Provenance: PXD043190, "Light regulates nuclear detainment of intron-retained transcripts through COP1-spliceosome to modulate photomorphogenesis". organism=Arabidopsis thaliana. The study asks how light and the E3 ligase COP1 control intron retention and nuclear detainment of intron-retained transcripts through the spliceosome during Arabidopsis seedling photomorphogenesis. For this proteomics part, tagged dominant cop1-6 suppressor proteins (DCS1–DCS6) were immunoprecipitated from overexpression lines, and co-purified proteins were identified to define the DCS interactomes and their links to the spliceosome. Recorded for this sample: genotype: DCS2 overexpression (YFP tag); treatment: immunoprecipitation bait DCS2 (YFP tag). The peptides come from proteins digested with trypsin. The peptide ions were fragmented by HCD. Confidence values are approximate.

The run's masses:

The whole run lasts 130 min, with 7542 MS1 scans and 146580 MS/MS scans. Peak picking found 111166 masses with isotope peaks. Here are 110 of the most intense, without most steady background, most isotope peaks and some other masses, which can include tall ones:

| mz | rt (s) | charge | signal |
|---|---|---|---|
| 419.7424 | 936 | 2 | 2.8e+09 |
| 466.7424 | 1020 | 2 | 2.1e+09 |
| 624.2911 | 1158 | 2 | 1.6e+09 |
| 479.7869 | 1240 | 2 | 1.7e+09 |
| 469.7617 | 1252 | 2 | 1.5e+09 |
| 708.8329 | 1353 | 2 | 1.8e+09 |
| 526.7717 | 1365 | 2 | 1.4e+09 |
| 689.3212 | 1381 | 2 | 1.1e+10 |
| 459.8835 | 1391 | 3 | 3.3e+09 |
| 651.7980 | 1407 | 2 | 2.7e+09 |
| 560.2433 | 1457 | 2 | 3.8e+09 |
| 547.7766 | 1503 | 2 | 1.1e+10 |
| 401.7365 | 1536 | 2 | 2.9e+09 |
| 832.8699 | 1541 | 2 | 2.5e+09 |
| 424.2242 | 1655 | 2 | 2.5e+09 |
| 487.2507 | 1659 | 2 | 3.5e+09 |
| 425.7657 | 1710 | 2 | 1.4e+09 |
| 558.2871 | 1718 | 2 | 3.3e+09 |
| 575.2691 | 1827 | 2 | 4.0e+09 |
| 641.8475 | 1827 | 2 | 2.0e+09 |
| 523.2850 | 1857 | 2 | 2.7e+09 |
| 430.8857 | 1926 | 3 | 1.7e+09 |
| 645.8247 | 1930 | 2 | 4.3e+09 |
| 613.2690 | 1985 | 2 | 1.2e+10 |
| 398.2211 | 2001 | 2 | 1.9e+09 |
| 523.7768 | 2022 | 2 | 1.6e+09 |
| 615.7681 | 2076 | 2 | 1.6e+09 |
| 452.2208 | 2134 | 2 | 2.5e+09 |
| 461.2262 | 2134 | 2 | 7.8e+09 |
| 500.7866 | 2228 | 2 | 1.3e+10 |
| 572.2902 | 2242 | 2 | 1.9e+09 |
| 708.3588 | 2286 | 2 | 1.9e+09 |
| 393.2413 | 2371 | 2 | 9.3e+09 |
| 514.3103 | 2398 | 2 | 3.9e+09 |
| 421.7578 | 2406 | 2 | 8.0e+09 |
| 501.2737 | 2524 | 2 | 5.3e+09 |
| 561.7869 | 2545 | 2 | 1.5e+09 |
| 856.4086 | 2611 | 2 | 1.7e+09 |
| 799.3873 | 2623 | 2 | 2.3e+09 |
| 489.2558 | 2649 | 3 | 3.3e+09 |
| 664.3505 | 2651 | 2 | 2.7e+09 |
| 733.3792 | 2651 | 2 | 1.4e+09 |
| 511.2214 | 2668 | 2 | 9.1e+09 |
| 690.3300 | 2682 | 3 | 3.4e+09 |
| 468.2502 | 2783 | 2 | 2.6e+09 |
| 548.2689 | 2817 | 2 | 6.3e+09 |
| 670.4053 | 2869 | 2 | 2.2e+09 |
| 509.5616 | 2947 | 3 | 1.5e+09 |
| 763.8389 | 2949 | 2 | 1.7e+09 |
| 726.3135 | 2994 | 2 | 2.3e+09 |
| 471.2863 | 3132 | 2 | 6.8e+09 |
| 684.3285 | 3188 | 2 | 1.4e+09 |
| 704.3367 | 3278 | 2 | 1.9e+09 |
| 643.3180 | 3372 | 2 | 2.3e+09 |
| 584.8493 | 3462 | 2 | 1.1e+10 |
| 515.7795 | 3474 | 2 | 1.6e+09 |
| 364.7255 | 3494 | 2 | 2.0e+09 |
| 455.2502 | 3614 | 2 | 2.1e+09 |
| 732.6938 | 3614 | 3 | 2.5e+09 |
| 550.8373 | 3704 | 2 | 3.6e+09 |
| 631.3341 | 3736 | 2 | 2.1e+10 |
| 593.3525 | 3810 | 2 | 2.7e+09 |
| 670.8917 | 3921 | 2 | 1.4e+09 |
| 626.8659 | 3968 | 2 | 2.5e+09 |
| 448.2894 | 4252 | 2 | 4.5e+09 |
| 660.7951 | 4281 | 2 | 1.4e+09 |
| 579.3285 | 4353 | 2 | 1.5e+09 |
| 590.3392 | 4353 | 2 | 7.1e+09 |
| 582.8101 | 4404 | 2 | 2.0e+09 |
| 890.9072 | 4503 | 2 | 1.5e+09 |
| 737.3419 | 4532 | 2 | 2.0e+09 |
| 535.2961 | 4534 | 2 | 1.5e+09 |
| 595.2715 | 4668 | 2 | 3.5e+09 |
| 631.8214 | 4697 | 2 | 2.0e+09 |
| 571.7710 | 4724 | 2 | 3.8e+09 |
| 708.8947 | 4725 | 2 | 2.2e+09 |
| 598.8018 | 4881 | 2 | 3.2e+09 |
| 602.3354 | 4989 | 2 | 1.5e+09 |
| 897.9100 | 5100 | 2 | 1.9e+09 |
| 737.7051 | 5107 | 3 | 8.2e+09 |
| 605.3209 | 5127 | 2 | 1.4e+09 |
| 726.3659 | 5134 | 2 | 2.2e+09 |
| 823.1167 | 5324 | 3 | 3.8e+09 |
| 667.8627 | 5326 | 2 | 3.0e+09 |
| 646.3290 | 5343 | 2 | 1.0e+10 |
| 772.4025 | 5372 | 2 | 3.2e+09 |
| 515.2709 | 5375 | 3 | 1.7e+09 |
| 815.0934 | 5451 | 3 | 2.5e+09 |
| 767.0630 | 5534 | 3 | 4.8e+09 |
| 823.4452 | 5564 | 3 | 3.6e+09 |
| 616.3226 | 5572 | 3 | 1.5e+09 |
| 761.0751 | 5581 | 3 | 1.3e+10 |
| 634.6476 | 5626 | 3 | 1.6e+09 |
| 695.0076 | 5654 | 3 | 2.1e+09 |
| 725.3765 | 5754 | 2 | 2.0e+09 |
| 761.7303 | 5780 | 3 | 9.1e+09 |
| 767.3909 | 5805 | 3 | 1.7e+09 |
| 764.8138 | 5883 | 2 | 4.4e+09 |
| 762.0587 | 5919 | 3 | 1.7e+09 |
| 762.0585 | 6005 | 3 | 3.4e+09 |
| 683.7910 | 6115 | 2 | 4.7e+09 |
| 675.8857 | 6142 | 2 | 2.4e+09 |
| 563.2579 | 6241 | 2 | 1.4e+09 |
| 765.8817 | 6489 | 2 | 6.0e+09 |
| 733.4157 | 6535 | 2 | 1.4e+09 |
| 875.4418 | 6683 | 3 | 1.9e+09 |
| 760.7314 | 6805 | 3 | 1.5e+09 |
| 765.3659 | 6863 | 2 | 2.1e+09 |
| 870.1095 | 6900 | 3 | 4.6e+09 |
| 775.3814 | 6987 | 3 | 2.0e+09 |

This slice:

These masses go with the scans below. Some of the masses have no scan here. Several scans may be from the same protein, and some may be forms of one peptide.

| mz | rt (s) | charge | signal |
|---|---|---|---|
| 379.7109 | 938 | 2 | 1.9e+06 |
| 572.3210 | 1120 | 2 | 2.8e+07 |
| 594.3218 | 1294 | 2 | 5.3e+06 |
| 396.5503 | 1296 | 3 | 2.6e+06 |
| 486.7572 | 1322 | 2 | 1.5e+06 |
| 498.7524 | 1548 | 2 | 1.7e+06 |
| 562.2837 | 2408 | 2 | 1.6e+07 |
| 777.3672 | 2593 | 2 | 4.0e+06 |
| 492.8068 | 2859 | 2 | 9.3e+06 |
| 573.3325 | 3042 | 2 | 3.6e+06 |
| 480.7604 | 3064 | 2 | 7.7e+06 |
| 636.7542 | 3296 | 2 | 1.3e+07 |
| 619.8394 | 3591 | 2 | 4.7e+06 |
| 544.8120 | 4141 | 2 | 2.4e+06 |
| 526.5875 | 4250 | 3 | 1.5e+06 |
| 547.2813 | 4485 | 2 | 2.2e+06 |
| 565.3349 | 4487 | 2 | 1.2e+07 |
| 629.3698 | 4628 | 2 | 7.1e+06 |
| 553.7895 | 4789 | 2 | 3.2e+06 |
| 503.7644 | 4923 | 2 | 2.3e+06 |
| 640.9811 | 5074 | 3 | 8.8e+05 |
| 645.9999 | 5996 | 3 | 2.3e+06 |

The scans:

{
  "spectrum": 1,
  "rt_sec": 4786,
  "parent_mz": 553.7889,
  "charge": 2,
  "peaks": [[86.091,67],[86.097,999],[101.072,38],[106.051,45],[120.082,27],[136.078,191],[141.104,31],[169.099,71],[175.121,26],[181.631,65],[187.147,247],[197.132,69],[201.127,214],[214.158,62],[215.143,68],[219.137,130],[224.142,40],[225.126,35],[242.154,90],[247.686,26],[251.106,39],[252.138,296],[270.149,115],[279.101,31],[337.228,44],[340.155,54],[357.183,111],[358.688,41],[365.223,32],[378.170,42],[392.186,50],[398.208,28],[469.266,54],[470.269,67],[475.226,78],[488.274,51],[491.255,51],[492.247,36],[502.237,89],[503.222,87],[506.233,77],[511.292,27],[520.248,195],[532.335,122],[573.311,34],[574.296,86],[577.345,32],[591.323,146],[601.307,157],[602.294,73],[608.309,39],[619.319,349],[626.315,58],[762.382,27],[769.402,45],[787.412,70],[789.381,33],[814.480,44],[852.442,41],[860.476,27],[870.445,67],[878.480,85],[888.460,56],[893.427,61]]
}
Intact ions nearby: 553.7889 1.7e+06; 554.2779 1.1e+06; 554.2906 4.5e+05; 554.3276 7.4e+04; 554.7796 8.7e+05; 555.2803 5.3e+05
Assignment: QLDYVPATIS (near certain)
Matched peaks: 86.10 is immonium L/I | 101.07 is a1 | 106.05 is y1 | 136.08 is immonium Y | 141.10 is PA-CO internal | 169.10 is PA internal | 187.15 is TI-CO internal | 197.13 is VP internal | 201.13 is y2-H2O | 214.16 is a2 | 215.14 is TI internal | 219.14 is y2 | 224.14 is b2-H2O | 225.13 is b2-NH3 | 242.15 is b2 | 251.11 is DY-CO internal | 252.14 is PAT-H2O internal | 270.15 is PAT internal | 279.10 is DY internal | 340.16 is b3-NH3 | 357.18 is b3 | 378.17 is DYV internal | 392.19 is LDY internal | 470.27 is y5-H2O | 475.23 is DYVP internal | 491.26 is LDYV internal | 502.24 is b4-H2O | 503.22 is b4-NH3 | 520.25 is b4 | 591.32 is a5 | 601.31 is b5-H2O | 602.29 is b5-NH3 | 619.32 is b5 | 769.40 is b7-H2O | 787.41 is b7 | 870.45 is b8-H2O | 888.46 is b8

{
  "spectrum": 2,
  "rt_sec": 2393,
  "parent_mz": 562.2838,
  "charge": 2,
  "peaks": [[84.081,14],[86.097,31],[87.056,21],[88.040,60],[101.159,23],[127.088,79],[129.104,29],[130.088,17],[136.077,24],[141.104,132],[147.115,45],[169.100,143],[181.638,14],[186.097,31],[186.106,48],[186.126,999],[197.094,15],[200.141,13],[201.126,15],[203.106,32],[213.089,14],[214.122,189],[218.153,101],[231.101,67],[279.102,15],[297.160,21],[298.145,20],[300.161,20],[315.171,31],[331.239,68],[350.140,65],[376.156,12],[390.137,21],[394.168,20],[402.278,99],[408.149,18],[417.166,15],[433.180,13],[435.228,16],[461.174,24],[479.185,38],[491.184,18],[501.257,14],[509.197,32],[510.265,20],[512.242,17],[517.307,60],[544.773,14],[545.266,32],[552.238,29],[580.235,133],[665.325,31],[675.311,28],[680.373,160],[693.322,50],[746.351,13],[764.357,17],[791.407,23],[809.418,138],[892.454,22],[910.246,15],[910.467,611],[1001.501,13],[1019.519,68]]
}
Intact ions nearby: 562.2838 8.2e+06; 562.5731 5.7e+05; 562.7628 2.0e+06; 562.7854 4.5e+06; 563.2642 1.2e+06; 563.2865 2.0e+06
Assignment: NVTEYDAIAK (near certain)
Matched peaks: 84.08 is immonium K-NH3 | 86.10 is immonium L/I | 87.06 is a1 | 88.04 is immonium D | 129.10 is y1-H2O | 130.09 is y1-NH3 | 136.08 is immonium Y | 147.12 is y1 | 186.13 is a2 | 197.09 is b2-NH3 | 200.14 is y2-H2O | 201.13 is y2-NH3 | 203.11 is TE-CO internal | 213.09 is TE-H2O internal | 214.12 is b2 | 218.15 is y2 | 231.10 is TE internal | 279.10 is YD internal | 297.16 is b3-H2O | 298.15 is b3-NH3 | 300.16 is DAI internal | 315.17 is b3 | 331.24 is y3 | 350.14 is YDA internal | 376.16 is TEY-H2O internal | 390.14 is EYD-H2O internal | 394.17 is TEY internal | 402.28 is y4 | 408.15 is EYD internal | 479.19 is EYDA internal | 509.20 is TEYD internal | 517.31 is y5 | 680.37 is y6 | 791.41 is y7-H2O | 809.42 is y7 | 892.45 is y8-H2O | 910.47 is y8

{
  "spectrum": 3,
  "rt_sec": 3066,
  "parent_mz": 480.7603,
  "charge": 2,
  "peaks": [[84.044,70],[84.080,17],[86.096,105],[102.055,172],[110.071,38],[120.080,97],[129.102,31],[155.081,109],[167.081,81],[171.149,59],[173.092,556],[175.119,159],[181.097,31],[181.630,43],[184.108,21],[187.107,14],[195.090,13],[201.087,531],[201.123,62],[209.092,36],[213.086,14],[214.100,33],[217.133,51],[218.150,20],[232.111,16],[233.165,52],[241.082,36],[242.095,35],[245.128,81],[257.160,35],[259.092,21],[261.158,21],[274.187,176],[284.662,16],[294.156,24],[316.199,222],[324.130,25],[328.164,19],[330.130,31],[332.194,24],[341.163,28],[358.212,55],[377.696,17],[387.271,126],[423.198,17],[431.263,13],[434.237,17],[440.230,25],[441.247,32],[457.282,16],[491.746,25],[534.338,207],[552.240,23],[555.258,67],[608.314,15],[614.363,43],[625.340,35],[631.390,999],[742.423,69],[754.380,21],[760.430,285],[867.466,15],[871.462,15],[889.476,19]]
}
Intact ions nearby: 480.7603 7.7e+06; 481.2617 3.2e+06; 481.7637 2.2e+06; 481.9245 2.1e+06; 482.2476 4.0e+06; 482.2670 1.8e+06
Assignment: AEEPFIVR (near certain)
Matched peaks: 84.04 is immonium E-H2O | 86.10 is immonium L/I | 102.06 is immonium E | 120.08 is immonium F | 173.09 is a2 | 175.12 is y1 | 201.09 is b2 | 217.13 is PF-CO internal | 233.17 is FI-CO internal | 241.08 is EE-H2O internal | 245.13 is PF internal | 257.16 is y2-NH3 | 259.09 is EE internal | 261.16 is FI internal | 274.19 is y2 | 316.20 is y5^2+ | 330.13 is b3 | 358.21 is PFI internal | 387.27 is y3 | 457.28 is PFIV internal | 534.34 is y4 | 614.36 is y5-NH3 | 631.39 is y5 | 742.42 is y6-H2O | 760.43 is y6 | 871.46 is y7-H2O | 889.48 is y7
Likely interfering peptide: QMVVDIEGHVNKA, 3+, precursor 480.58. Ions: 218.15 is y2 | 332.19 is y3 | 431.26 is y4 | 625.34 is y6 | 754.38 is y7 | 867.47 is y8

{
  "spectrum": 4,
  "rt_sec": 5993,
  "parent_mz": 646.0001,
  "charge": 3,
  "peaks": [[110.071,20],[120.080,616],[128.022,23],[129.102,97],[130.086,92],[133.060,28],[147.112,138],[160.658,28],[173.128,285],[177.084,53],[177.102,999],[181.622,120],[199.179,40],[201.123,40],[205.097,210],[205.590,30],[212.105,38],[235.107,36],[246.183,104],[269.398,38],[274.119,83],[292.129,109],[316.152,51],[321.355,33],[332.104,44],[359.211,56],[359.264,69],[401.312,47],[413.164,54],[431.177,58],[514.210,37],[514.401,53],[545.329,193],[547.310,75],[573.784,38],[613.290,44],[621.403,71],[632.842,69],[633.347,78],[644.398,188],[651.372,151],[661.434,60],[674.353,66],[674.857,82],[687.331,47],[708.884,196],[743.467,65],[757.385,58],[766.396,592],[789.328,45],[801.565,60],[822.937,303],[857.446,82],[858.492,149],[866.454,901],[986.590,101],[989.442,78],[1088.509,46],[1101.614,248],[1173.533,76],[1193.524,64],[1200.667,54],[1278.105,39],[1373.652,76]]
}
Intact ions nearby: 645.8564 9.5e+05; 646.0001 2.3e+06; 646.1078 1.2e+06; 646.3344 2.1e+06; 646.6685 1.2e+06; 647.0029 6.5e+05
Assignment: GFSIDDTVDKDVVGELVK (near certain)
Matched peaks: 120.08 is immonium F | 129.10 is y1-H2O | 130.09 is y1-NH3 | 147.11 is y1 | 173.13 is SI-CO internal | 177.10 is a2 | 201.12 is SI internal | 205.10 is b2 | 235.11 is FS internal | 246.18 is y2 | 274.12 is b3-H2O | 292.13 is b3 | 316.15 is SID internal | 359.26 is y3 | 431.18 is SIDD internal | 545.33 is y5 | 644.40 is y6 | 651.37 is y12^2+ | 687.33 is b13-H2O^2+ | 708.88 is y13^2+ | 743.47 is y7 | 757.39 is y14-H2O^2+ | 766.40 is y14^2+ | 822.94 is y15^2+ | 857.45 is y16-H2O^2+ | 858.49 is y8 | 866.45 is y16^2+ | 986.59 is y9 | 1101.61 is y10 | 1193.52 is b11 | 1373.65 is b13-H2O

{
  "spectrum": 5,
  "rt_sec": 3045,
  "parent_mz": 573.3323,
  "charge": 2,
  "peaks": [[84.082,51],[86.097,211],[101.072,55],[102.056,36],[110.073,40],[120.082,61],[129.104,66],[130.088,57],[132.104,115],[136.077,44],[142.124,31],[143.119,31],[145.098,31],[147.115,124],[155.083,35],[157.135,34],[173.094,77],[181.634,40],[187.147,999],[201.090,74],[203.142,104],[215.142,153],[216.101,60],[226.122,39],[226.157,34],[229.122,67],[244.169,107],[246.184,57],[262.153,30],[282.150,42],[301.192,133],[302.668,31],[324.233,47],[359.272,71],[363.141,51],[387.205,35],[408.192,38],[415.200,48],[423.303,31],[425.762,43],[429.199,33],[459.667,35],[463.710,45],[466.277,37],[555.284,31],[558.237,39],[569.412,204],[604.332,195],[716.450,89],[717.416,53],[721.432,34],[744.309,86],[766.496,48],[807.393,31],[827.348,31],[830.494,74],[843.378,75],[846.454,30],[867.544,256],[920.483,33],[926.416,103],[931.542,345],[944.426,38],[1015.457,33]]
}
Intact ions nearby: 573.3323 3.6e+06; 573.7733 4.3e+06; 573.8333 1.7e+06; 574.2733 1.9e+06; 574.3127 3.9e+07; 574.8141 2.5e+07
Assignment: TITNM[+15.9949]PILVK (near certain)
Matched peaks: 84.08 is immonium K-NH3 | 86.10 is immonium L/I | 129.10 is y1-H2O | 130.09 is y1-NH3 | 147.12 is y1 | 187.15 is a2 | 215.14 is b2 | 216.10 is TN internal | 246.18 is y2 | 324.23 is PIL internal | 359.27 is y3 | 363.14 is TNM[+15.9949] internal | 423.30 is PILV internal | 466.28 is y8^2+ | 569.41 is y5 | 716.45 is y6 | 766.50 is y7-CH4SO | 830.49 is y7 | 867.54 is y8-CH4SO | 931.54 is y8

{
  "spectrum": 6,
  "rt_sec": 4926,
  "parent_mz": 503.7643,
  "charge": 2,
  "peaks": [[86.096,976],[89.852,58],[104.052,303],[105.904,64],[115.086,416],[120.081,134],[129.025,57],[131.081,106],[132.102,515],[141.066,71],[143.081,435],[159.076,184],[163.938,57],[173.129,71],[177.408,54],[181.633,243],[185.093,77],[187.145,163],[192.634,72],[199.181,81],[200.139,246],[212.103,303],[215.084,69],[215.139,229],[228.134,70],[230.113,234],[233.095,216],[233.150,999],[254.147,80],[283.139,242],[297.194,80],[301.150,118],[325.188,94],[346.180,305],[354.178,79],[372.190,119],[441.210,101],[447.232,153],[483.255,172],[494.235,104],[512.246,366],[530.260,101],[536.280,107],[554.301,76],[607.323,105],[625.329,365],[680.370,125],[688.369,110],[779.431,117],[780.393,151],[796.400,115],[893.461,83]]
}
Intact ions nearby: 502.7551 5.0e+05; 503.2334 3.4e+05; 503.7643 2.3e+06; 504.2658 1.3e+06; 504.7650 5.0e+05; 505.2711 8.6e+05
Assignment: AASAAGTIMTL (near certain)
Matched peaks: 86.10 is immonium L/I | 104.05 is immonium M | 115.09 is a2 | 131.08 is AS-CO internal | 132.10 is y1 | 141.07 is AS-H2O internal | 143.08 is b2 | 159.08 is AS internal | 212.10 is b3-H2O | 215.08 is MT-H2O internal | 215.14 is y2-H2O | 230.11 is b3 | 233.10 is MT internal | 233.15 is y2 | 283.14 is b4-H2O | 301.15 is b4 | 346.18 is y3-H2O | 354.18 is b5-H2O | 372.19 is b5 | 512.25 is b7-H2O | 530.26 is b7 | 625.33 is b8-H2O | 688.37 is y7-H2O

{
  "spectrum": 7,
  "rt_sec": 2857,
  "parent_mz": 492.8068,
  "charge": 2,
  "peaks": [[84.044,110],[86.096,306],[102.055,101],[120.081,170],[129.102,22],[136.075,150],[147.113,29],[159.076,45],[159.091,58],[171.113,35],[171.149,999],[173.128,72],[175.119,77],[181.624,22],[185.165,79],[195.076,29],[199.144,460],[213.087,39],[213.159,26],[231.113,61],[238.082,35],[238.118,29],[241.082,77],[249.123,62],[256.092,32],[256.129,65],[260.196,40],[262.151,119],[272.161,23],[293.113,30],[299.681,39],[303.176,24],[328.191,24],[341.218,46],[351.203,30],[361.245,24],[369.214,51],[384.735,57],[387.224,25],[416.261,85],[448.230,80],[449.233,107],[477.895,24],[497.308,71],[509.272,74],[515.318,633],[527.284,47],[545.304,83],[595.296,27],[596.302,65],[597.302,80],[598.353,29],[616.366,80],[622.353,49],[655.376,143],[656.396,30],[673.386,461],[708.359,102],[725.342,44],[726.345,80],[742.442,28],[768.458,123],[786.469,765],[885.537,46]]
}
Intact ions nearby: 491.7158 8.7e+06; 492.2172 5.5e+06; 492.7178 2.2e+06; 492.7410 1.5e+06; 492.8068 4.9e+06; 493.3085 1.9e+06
Assignment: VVIGTPGTLK (near certain)
Matched peaks: 86.10 is immonium L/I | 129.10 is y1-H2O | 147.11 is y1 | 159.08 is GT internal | 171.11 is IG internal | 171.15 is a2 | 185.17 is VI-CO internal | 199.14 is b2 | 213.16 is VI internal | 238.12 is GTP-H2O internal | 256.13 is GTP internal | 260.20 is y2 | 272.16 is IGT internal | 299.68 is y6-H2O^2+ | 328.19 is y7-H2O^2+ | 361.25 is y3 | 369.21 is IGTP internal | 384.74 is y8-H2O^2+ | 497.31 is y5-H2O | 515.32 is y5 | 598.35 is y6-H2O | 616.37 is y6 | 655.38 is y7-H2O | 673.39 is y7 | 768.46 is y8-H2O | 786.47 is y8 | 885.54 is y9

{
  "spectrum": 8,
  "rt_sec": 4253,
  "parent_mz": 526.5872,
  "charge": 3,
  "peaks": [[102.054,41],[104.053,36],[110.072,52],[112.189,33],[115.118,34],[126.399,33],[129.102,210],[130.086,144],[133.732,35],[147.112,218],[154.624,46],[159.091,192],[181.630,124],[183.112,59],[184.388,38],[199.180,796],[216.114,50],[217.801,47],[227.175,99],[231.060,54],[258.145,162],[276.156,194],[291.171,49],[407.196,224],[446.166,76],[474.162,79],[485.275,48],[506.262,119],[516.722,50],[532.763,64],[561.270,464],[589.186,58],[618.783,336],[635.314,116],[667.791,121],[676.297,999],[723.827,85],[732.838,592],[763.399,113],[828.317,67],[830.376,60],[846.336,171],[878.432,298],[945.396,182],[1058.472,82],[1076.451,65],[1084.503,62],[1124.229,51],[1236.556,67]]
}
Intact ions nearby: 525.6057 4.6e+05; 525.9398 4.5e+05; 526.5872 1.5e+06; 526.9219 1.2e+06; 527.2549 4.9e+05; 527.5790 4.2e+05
Assignment: LLDDGWDKEVMEK (near certain)
Matched peaks: 102.05 is immonium E | 104.05 is immonium M | 129.10 is y1-H2O | 130.09 is y1-NH3 | 147.11 is y1 | 159.09 is immonium W | 199.18 is a2 | 227.18 is b2 | 231.06 is DD internal | 258.15 is y2-H2O | 276.16 is y2 | 407.20 is y3 | 474.16 is DDGW internal | 506.26 is y4 | 532.76 is y8^2+ | 561.27 is y9^2+ | 618.78 is y10^2+ | 635.31 is y5 | 676.30 is y11^2+ | 723.83 is y12-H2O^2+ | 732.84 is y12^2+ | 763.40 is y6 | 878.43 is y7 | 1236.56 is y10

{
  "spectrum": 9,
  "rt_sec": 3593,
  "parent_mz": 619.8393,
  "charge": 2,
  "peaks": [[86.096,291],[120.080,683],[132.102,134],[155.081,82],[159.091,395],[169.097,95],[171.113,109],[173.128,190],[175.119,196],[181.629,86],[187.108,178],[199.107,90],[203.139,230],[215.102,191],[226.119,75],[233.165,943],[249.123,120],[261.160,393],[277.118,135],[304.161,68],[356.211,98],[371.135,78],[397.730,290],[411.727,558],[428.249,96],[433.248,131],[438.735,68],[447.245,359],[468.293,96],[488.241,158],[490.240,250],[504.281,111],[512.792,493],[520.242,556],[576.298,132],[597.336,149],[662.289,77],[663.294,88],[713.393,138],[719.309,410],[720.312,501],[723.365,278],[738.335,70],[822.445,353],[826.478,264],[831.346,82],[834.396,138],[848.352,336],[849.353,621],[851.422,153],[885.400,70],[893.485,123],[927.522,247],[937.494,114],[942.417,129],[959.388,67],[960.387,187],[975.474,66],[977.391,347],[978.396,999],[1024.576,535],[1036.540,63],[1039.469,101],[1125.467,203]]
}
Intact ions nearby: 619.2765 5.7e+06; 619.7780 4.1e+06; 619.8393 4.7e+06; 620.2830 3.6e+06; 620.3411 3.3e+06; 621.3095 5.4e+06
Assignment: VDPTLREPQAL (near certain)
Matched peaks: 86.10 is immonium L/I | 132.10 is y1 | 187.11 is a2 | 203.14 is y2 | 215.10 is b2 | 428.25 is y4 | 504.28 is y9-NH3^2+ | 512.79 is y9^2+ | 713.39 is y6 | 826.48 is y7 | 927.52 is y8 | 1024.58 is y9 | 1036.54 is b9

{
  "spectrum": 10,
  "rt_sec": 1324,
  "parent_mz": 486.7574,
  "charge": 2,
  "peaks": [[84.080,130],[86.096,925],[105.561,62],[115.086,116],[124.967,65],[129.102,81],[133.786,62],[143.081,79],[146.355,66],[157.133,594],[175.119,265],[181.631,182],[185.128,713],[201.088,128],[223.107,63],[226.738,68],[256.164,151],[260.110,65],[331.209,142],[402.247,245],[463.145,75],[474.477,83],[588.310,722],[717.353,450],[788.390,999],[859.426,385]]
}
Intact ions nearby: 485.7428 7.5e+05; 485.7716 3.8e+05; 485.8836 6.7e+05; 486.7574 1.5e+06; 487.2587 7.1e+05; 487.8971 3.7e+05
Assignment: LAAEGEAGVR (near certain)
Matched peaks: 86.10 is immonium L/I | 115.09 is AA-CO internal | 143.08 is AA internal | 157.13 is a2 | 175.12 is y1 | 185.13 is b2 | 201.09 is AE internal | 256.16 is b3 | 331.21 is y3 | 402.25 is y4 | 588.31 is y6 | 717.35 is y7 | 788.39 is y8 | 859.43 is y9

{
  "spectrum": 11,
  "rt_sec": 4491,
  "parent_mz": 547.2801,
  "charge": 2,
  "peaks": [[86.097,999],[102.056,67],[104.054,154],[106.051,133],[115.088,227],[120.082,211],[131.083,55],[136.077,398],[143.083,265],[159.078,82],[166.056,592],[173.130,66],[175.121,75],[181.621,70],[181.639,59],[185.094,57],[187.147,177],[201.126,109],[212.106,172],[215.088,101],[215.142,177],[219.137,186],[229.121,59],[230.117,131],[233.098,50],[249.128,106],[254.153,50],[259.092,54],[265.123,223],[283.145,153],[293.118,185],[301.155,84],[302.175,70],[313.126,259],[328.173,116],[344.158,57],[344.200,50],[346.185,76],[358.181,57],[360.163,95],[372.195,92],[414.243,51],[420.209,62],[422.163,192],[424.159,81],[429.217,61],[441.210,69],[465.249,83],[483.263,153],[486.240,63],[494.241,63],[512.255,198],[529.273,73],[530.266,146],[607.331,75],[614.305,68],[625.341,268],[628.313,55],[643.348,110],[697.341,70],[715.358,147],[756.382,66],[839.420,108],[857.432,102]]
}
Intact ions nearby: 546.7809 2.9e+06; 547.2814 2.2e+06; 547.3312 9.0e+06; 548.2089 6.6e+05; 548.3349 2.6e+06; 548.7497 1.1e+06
Against scan 6, this peptide measures about 87.03 Da heavier. Shared peaks include that scan's b2, b3, b4, b5 and b7. Moved by the same mass: scan 6's y1 to 219.14 (y2 here).
Assignment: AASAAGTIMTLS (near certain)
Matched peaks: 86.10 is immonium L/I | 104.05 is immonium M | 106.05 is y1 | 115.09 is a2 | 131.08 is AS-CO internal | 143.08 is b2 | 159.08 is AS internal | 187.15 is TI-CO internal | 201.13 is y2-H2O | 212.11 is b3-H2O | 215.09 is MT-H2O internal | 215.14 is TI internal | 219.14 is y2 | 230.12 is b3 | 233.10 is MT internal | 283.15 is b4-H2O | 301.16 is b4 | 302.18 is y3-H2O | 328.17 is TIM-H2O internal | 344.20 is a5 | 346.19 is TIM internal | 372.20 is b5 | 429.22 is b6 | 512.26 is b7-H2O | 530.27 is b7 | 625.34 is b8-H2O | 643.35 is b8 | 756.38 is b9-H2O | 857.43 is b10-H2O

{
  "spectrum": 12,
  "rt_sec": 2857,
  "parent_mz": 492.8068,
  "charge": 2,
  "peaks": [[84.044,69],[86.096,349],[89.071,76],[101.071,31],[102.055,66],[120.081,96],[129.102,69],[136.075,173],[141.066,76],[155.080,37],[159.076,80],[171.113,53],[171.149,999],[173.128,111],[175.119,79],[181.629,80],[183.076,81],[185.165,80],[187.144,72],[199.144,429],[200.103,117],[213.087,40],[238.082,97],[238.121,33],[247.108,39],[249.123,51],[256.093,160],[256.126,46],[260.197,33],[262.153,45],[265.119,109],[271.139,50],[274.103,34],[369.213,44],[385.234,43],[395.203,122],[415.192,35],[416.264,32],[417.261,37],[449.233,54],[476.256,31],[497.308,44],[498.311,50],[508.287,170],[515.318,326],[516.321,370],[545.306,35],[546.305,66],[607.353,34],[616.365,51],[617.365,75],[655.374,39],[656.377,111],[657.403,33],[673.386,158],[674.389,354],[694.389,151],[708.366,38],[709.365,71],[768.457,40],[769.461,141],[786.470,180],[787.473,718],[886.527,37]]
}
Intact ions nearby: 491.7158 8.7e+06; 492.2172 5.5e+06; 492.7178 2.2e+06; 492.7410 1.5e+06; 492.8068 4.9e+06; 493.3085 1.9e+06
The same precursor as scan 7 and at about the same time. Recurring here: that scan's b2, y2, y5, y6, y7 and y8.
Assignment: VVIGTPGTLK (near certain)
Matched peaks: 86.10 is immonium L/I | 129.10 is y1-H2O | 171.15 is a2 | 199.14 is b2 | 260.20 is y2 | 369.21 is IGTP internal | 497.31 is y5-H2O | 515.32 is y5 | 616.37 is y6 | 655.37 is y7-H2O | 673.39 is y7 | 768.46 is y8-H2O | 786.47 is y8

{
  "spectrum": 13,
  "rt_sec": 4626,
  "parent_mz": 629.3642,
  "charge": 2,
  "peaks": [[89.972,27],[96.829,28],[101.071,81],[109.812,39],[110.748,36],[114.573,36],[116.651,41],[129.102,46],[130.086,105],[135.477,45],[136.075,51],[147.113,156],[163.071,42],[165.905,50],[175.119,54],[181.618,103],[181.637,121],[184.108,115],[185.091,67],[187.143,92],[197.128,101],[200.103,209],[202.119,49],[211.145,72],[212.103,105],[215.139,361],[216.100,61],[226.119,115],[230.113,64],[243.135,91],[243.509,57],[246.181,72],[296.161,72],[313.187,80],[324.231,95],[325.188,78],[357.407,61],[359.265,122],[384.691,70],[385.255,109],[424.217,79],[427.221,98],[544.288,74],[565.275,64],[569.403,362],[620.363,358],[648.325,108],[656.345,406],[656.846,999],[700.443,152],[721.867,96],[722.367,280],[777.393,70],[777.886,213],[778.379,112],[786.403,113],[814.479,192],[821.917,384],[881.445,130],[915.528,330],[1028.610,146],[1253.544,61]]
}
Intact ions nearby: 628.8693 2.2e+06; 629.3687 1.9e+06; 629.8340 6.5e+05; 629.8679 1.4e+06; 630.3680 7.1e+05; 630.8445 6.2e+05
Compared with scan 5, this peptide measures about 112.06 Da heavier. Shared peaks include scan 5's y1, y2, y3 and y5.
Assignment: QTITNMPILVK (near certain)
Matched peaks: 101.07 is a1 | 129.10 is y1-H2O | 130.09 is y1-NH3 | 147.11 is y1 | 202.12 is a2 | 212.10 is b2-H2O | 230.11 is b2 | 246.18 is y2 | 325.19 is b3-H2O | 359.27 is y3 | 427.22 is b4-NH3 | 569.40 is y5 | 620.36 is p-H2O^2+ | 700.44 is y6 | 814.48 is y7 | 881.45 is b8-H2O | 915.53 is y8 | 1028.61 is y9

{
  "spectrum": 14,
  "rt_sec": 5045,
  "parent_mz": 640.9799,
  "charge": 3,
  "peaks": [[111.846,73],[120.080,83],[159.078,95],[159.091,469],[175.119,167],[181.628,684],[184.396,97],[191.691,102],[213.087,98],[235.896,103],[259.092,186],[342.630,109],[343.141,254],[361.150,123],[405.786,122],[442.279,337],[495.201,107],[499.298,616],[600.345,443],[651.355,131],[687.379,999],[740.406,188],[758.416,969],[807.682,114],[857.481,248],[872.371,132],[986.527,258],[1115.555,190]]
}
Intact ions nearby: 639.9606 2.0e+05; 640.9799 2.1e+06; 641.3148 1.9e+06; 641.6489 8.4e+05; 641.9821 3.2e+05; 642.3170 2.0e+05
Assignment: SSWATSSVEEVASTGPGIR (near certain)
Matched peaks: 159.08 is AS internal | 159.09 is immonium W | 175.12 is y1 | 259.09 is EE internal | 343.14 is b3-H2O | 361.15 is b3 | 442.28 is y4 | 499.30 is y5 | 600.35 is y6 | 687.38 is y7 | 740.41 is y8-H2O | 758.42 is y8 | 857.48 is y9 | 986.53 is y10

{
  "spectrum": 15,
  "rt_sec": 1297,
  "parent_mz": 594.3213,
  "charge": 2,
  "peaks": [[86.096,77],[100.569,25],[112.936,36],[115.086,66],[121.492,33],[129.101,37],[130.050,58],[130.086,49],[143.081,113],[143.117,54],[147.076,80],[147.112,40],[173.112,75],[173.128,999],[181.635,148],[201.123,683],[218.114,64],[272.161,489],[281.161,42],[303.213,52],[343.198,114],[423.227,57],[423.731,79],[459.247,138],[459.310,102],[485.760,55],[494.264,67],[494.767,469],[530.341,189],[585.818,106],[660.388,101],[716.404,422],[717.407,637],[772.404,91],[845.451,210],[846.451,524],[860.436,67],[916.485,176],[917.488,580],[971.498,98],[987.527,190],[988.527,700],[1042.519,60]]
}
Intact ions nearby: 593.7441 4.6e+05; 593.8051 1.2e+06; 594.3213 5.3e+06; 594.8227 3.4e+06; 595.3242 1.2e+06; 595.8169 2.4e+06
Assignment: SLAAEGEAGVRK (near certain)
Matched peaks: 86.10 is immonium L/I | 115.09 is AA-CO internal | 129.10 is y1-H2O | 130.09 is y1-NH3 | 143.08 is AA internal | 147.11 is y1 | 173.13 is a2 | 201.12 is b2 | 272.16 is b3 | 303.21 is y2 | 343.20 is b4 | 423.23 is y8^2+ | 494.26 is y10^2+ | 530.34 is y5 | 716.40 is y7 | 845.45 is y8 | 916.49 is y9 | 987.53 is y10

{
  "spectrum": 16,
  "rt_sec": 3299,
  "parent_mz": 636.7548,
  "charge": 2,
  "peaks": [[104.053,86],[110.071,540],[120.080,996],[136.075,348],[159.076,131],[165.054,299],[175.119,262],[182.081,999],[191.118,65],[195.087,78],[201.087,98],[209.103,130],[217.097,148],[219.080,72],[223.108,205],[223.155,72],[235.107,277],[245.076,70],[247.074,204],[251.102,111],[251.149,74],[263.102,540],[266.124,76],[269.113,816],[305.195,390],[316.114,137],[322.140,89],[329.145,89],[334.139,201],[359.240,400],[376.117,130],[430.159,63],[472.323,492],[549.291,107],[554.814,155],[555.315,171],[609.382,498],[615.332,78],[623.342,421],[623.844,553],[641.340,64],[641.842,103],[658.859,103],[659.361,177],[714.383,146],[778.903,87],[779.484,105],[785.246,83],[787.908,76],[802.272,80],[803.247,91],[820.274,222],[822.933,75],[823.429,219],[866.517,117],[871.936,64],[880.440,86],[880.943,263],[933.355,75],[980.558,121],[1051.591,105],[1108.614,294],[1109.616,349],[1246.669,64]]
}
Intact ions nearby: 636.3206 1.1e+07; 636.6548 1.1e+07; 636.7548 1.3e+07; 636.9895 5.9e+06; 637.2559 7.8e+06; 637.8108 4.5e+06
Assignment: MDEANDSGLASY (near certain)
Matched peaks: 104.05 is immonium M | 136.08 is immonium Y | 182.08 is y1 | 219.08 is a2 | 247.07 is b2 | 251.10 is y2-H2O | 269.11 is y2 | 316.11 is DEA internal | 322.14 is y3-H2O | 376.12 is b3 | 430.16 is DEAN internal | 802.27 is b8-H2O | 803.25 is b8-NH3 | 820.27 is b8 | 933.36 is b9

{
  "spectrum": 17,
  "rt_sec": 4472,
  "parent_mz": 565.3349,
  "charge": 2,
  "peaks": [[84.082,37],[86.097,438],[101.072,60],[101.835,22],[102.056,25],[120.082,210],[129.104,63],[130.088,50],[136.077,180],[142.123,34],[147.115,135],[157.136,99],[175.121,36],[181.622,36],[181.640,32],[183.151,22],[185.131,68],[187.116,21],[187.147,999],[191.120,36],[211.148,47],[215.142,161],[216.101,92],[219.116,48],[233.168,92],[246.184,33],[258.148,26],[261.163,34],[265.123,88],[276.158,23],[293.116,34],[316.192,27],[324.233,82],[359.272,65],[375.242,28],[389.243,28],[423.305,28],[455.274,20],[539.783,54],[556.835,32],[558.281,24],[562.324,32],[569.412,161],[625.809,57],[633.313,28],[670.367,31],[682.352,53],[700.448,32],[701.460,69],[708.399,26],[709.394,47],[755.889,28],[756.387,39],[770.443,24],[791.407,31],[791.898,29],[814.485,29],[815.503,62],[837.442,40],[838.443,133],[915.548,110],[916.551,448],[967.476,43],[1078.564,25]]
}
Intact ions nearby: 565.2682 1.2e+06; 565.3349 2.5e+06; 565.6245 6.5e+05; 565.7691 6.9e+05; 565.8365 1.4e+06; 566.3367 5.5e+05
Relative to scan 5, this peptide measures about 15.99 Da lighter. Recurring here: that scan's b2, y1, y2, y3 and y5. Shifted by that mass: that scan's y6 to 700.45, y7 to 814.49, y8 to 915.55.
Assignment: TITNMPILVK (near certain)
Matched peaks: 84.08 is immonium K-NH3 | 86.10 is immonium L/I | 129.10 is y1-H2O | 130.09 is y1-NH3 | 147.12 is y1 | 183.15 is PI-CO internal | 187.15 is a2 | 211.15 is PI internal | 215.14 is b2 | 216.10 is TN internal | 246.18 is y2 | 316.19 is b3 | 324.23 is PIL internal | 359.27 is y3 | 423.31 is PILV internal | 455.27 is MPIL internal | 556.84 is p-NH3^2+ | 569.41 is y5 | 700.45 is y6 | 814.49 is y7 | 915.55 is y8

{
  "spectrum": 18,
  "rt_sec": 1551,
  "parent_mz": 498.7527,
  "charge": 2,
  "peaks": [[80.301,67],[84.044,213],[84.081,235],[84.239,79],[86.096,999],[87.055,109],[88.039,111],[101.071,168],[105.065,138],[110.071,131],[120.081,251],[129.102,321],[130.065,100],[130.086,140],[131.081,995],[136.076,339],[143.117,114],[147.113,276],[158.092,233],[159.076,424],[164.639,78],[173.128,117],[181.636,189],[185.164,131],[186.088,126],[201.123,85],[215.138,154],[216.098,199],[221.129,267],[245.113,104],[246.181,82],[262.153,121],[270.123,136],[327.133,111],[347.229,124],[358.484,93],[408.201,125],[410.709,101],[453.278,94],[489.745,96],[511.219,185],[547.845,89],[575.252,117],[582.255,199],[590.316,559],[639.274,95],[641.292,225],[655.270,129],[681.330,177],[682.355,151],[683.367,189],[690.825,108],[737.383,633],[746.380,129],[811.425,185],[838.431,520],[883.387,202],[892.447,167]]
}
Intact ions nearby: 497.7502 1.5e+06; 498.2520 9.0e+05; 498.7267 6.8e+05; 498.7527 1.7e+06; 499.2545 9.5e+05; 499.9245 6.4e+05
Assignment: SATFNETVK (near certain)
Matched peaks: 84.04 is immonium E-H2O | 84.08 is immonium K-NH3 | 87.06 is immonium N | 120.08 is immonium F | 129.10 is y1-H2O | 130.09 is y1-NH3 | 131.08 is a2 | 147.11 is y1 | 159.08 is b2 | 246.18 is y2 | 347.23 is y3 | 489.75 is p-H2O^2+ | 590.32 is y5 | 737.38 is y6 | 838.43 is y7 | 892.45 is y8-NH3

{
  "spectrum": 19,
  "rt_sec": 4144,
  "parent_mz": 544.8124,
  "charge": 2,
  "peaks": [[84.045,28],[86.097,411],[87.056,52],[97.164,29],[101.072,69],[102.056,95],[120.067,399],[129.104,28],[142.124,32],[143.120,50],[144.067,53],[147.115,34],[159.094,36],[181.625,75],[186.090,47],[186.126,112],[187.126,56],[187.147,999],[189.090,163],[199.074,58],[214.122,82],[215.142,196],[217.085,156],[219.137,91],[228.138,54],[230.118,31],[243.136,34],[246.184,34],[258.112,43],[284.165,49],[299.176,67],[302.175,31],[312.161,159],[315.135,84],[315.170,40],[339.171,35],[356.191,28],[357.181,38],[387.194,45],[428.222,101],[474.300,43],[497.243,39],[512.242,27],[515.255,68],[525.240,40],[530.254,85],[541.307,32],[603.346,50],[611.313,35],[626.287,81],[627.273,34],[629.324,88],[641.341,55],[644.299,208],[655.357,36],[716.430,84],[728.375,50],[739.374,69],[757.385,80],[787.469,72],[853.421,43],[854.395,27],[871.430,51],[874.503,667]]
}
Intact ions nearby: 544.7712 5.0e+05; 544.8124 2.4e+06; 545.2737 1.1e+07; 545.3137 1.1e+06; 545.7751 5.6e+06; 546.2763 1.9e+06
Assignment: TISALEEVVK (near certain)
Matched peaks: 84.05 is immonium E-H2O | 86.10 is immonium L/I | 102.06 is immonium E | 129.10 is y1-H2O | 147.12 is y1 | 187.15 is a2 | 215.14 is b2 | 243.14 is LE internal | 246.18 is y2 | 284.17 is b3-H2O | 302.18 is b3 | 474.30 is y4 | 603.35 is y5 | 716.43 is y6 | 787.47 is y7 | 874.50 is y8

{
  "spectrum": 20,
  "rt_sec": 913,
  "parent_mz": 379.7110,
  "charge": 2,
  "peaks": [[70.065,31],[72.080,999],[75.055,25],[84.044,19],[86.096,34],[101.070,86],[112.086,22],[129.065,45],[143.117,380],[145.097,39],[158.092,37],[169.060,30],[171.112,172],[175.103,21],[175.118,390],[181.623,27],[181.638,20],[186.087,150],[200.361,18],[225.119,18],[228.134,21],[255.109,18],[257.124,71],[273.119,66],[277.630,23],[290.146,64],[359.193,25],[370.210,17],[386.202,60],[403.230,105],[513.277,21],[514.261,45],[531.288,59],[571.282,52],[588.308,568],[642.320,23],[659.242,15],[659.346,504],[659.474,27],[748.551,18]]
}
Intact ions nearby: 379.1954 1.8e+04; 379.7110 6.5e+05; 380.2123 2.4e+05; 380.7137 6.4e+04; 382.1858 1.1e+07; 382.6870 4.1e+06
Assignment: VAGQIDR (near certain)
Matched peaks: 72.08 is immonium V | 84.04 is immonium Q-NH3 | 86.10 is immonium L/I | 101.07 is immonium Q | 112.09 is immonium R-NH3 | 129.07 is AG internal | 143.12 is a2 | 158.09 is y1-NH3 | 171.11 is b2 | 175.12 is y1 | 186.09 is GQ internal | 228.13 is b3 | 257.12 is AGQ internal | 273.12 is y2-NH3 | 290.15 is y2 | 370.21 is AGQI internal | 386.20 is y3-NH3 | 403.23 is y3 | 513.28 is y4-H2O | 514.26 is y4-NH3 | 531.29 is y4 | 571.28 is y5-NH3 | 588.31 is y5 | 642.32 is y6-NH3 | 659.35 is y6

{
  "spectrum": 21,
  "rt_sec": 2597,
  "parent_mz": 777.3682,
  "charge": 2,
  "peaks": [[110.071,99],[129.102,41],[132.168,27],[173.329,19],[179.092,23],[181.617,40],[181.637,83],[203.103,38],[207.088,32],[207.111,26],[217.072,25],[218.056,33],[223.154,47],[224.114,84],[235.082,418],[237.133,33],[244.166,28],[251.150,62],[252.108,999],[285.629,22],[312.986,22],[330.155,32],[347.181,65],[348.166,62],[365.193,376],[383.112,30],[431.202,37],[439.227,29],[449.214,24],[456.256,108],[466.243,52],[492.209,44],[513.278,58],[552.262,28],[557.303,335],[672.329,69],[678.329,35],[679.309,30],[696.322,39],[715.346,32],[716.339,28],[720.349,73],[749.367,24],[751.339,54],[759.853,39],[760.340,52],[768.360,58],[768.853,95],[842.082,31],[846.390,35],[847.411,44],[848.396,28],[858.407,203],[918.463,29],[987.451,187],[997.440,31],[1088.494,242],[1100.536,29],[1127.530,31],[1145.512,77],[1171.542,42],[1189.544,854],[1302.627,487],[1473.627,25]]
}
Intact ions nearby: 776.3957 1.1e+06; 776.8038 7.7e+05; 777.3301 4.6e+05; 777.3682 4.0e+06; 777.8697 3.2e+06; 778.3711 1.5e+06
Assignment: NHITTEWDTPRPS (near certain)
Matched peaks: 110.07 is immonium H | 203.10 is y2 | 223.15 is HI-CO internal | 224.11 is a2 | 235.08 is b2-NH3 | 251.15 is HI internal | 252.11 is b2 | 347.18 is b3-H2O | 348.17 is b3-NH3 | 365.19 is b3 | 439.23 is y4-NH3 | 449.21 is b4-NH3 | 456.26 is y4 | 466.24 is b4 | 557.30 is y5 | 672.33 is y6 | 679.31 is b6-NH3 | 696.32 is b6 | 716.34 is b12-NH3^2+ | 720.35 is y12^2+ | 768.36 is p-H2O^2+ | 768.85 is p-NH3^2+ | 858.41 is y7 | 987.45 is y8 | 997.44 is b8 | 1088.49 is y9 | 1171.54 is y10-H2O | 1189.54 is y10 | 1302.63 is y11

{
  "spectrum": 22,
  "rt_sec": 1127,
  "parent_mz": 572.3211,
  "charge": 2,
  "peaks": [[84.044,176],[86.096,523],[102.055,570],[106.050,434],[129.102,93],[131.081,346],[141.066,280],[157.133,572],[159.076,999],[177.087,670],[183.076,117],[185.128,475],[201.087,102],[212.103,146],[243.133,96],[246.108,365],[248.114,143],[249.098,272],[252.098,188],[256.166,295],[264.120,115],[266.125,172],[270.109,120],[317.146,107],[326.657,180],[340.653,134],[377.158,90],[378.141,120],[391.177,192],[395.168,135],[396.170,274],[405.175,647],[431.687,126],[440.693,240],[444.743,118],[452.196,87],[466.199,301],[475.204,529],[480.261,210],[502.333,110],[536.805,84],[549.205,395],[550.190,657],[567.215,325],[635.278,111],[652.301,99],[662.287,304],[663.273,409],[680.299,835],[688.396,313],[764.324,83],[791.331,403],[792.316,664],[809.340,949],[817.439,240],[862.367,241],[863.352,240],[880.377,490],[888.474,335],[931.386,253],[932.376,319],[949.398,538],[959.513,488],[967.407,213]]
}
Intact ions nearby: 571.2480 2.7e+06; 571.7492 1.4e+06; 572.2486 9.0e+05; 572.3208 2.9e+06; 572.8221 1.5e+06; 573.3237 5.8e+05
Assignment: ALAAEGEAGVKK (near certain)
Matched peaks: 84.04 is immonium E-H2O | 86.10 is immonium L/I | 102.06 is immonium E | 129.10 is y1-H2O | 157.13 is a2 | 185.13 is b2 | 256.17 is b3 | 444.74 is y9^2+ | 480.26 is y10^2+ | 502.33 is y5 | 536.81 is y11^2+ | 688.40 is y7 | 817.44 is y8 | 888.47 is y9 | 959.51 is y10

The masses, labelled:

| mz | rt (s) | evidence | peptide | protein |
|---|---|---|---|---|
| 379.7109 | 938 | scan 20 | VAGQIDR | GLO1 (or a close relative) |
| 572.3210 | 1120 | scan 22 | ALAAEGEAGVKK | a variant or close relative of GLO1 |
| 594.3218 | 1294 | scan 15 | SLAAEGEAGVRK | GLO1 |
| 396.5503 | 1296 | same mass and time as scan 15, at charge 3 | SLAAEGEAGVRK | GLO1 |
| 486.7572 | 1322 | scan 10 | LAAEGEAGVR | GLO1 |
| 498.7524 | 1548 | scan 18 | SATFNETVK | RH38 |
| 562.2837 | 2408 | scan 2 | NVTEYDAIAK | GLO1 (or a close relative) |
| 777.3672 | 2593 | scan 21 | NHITTEWDTPRPS | GLO1 |
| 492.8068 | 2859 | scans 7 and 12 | VVIGTPGTLK | RH38 |
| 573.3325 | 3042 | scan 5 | TITNM[+15.9949]PILVK | a variant or close relative of GLO1 |
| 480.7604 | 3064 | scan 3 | AEEPFIVR | PGPP1 |
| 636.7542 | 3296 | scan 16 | MDEANDSGLASY | GLO1 (or a close relative) |
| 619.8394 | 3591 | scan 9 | VDPTLREPQAL | RH38 |
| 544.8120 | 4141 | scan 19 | TISALEEVVK | GLO1 (or a close relative) |
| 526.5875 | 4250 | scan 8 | LLDDGWDKEVMEK | RH38 |
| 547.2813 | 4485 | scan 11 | AASAAGTIMTLS | GLO1 (or a close relative) |
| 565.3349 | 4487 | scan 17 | TITNMPILVK | a variant or close relative of GLO1 |
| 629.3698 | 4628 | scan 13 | QTITNMPILVK | a variant or close relative of GLO1 |
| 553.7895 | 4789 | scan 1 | QLDYVPATIS | GLO1 (or a close relative) |
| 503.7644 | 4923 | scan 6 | AASAAGTIMTL | GLO1 (or a close relative) |
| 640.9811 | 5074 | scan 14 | SSWATSSVEEVASTGPGIR | GLO1 (or a close relative) |
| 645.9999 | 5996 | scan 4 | GFSIDDTVDKDVVGELVK | HXK2 |

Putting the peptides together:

- Scans 1, 2, 5, 6, 10, 11, 13, 14, 15, 16, 17, 19, 20, 21 and 22: 14 peptides of Glycolate oxidase 1 (GLO1, Q9LRR9) or of its close relatives.
- Scans 7, 8, 9, 12 and 18: 4 peptides of DEAD-box ATP-dependent RNA helicase 38 (RH38, Q93ZG7). These scans cover residues 156-166, 217-226, 280-288 and 451-463 of its 496 residues.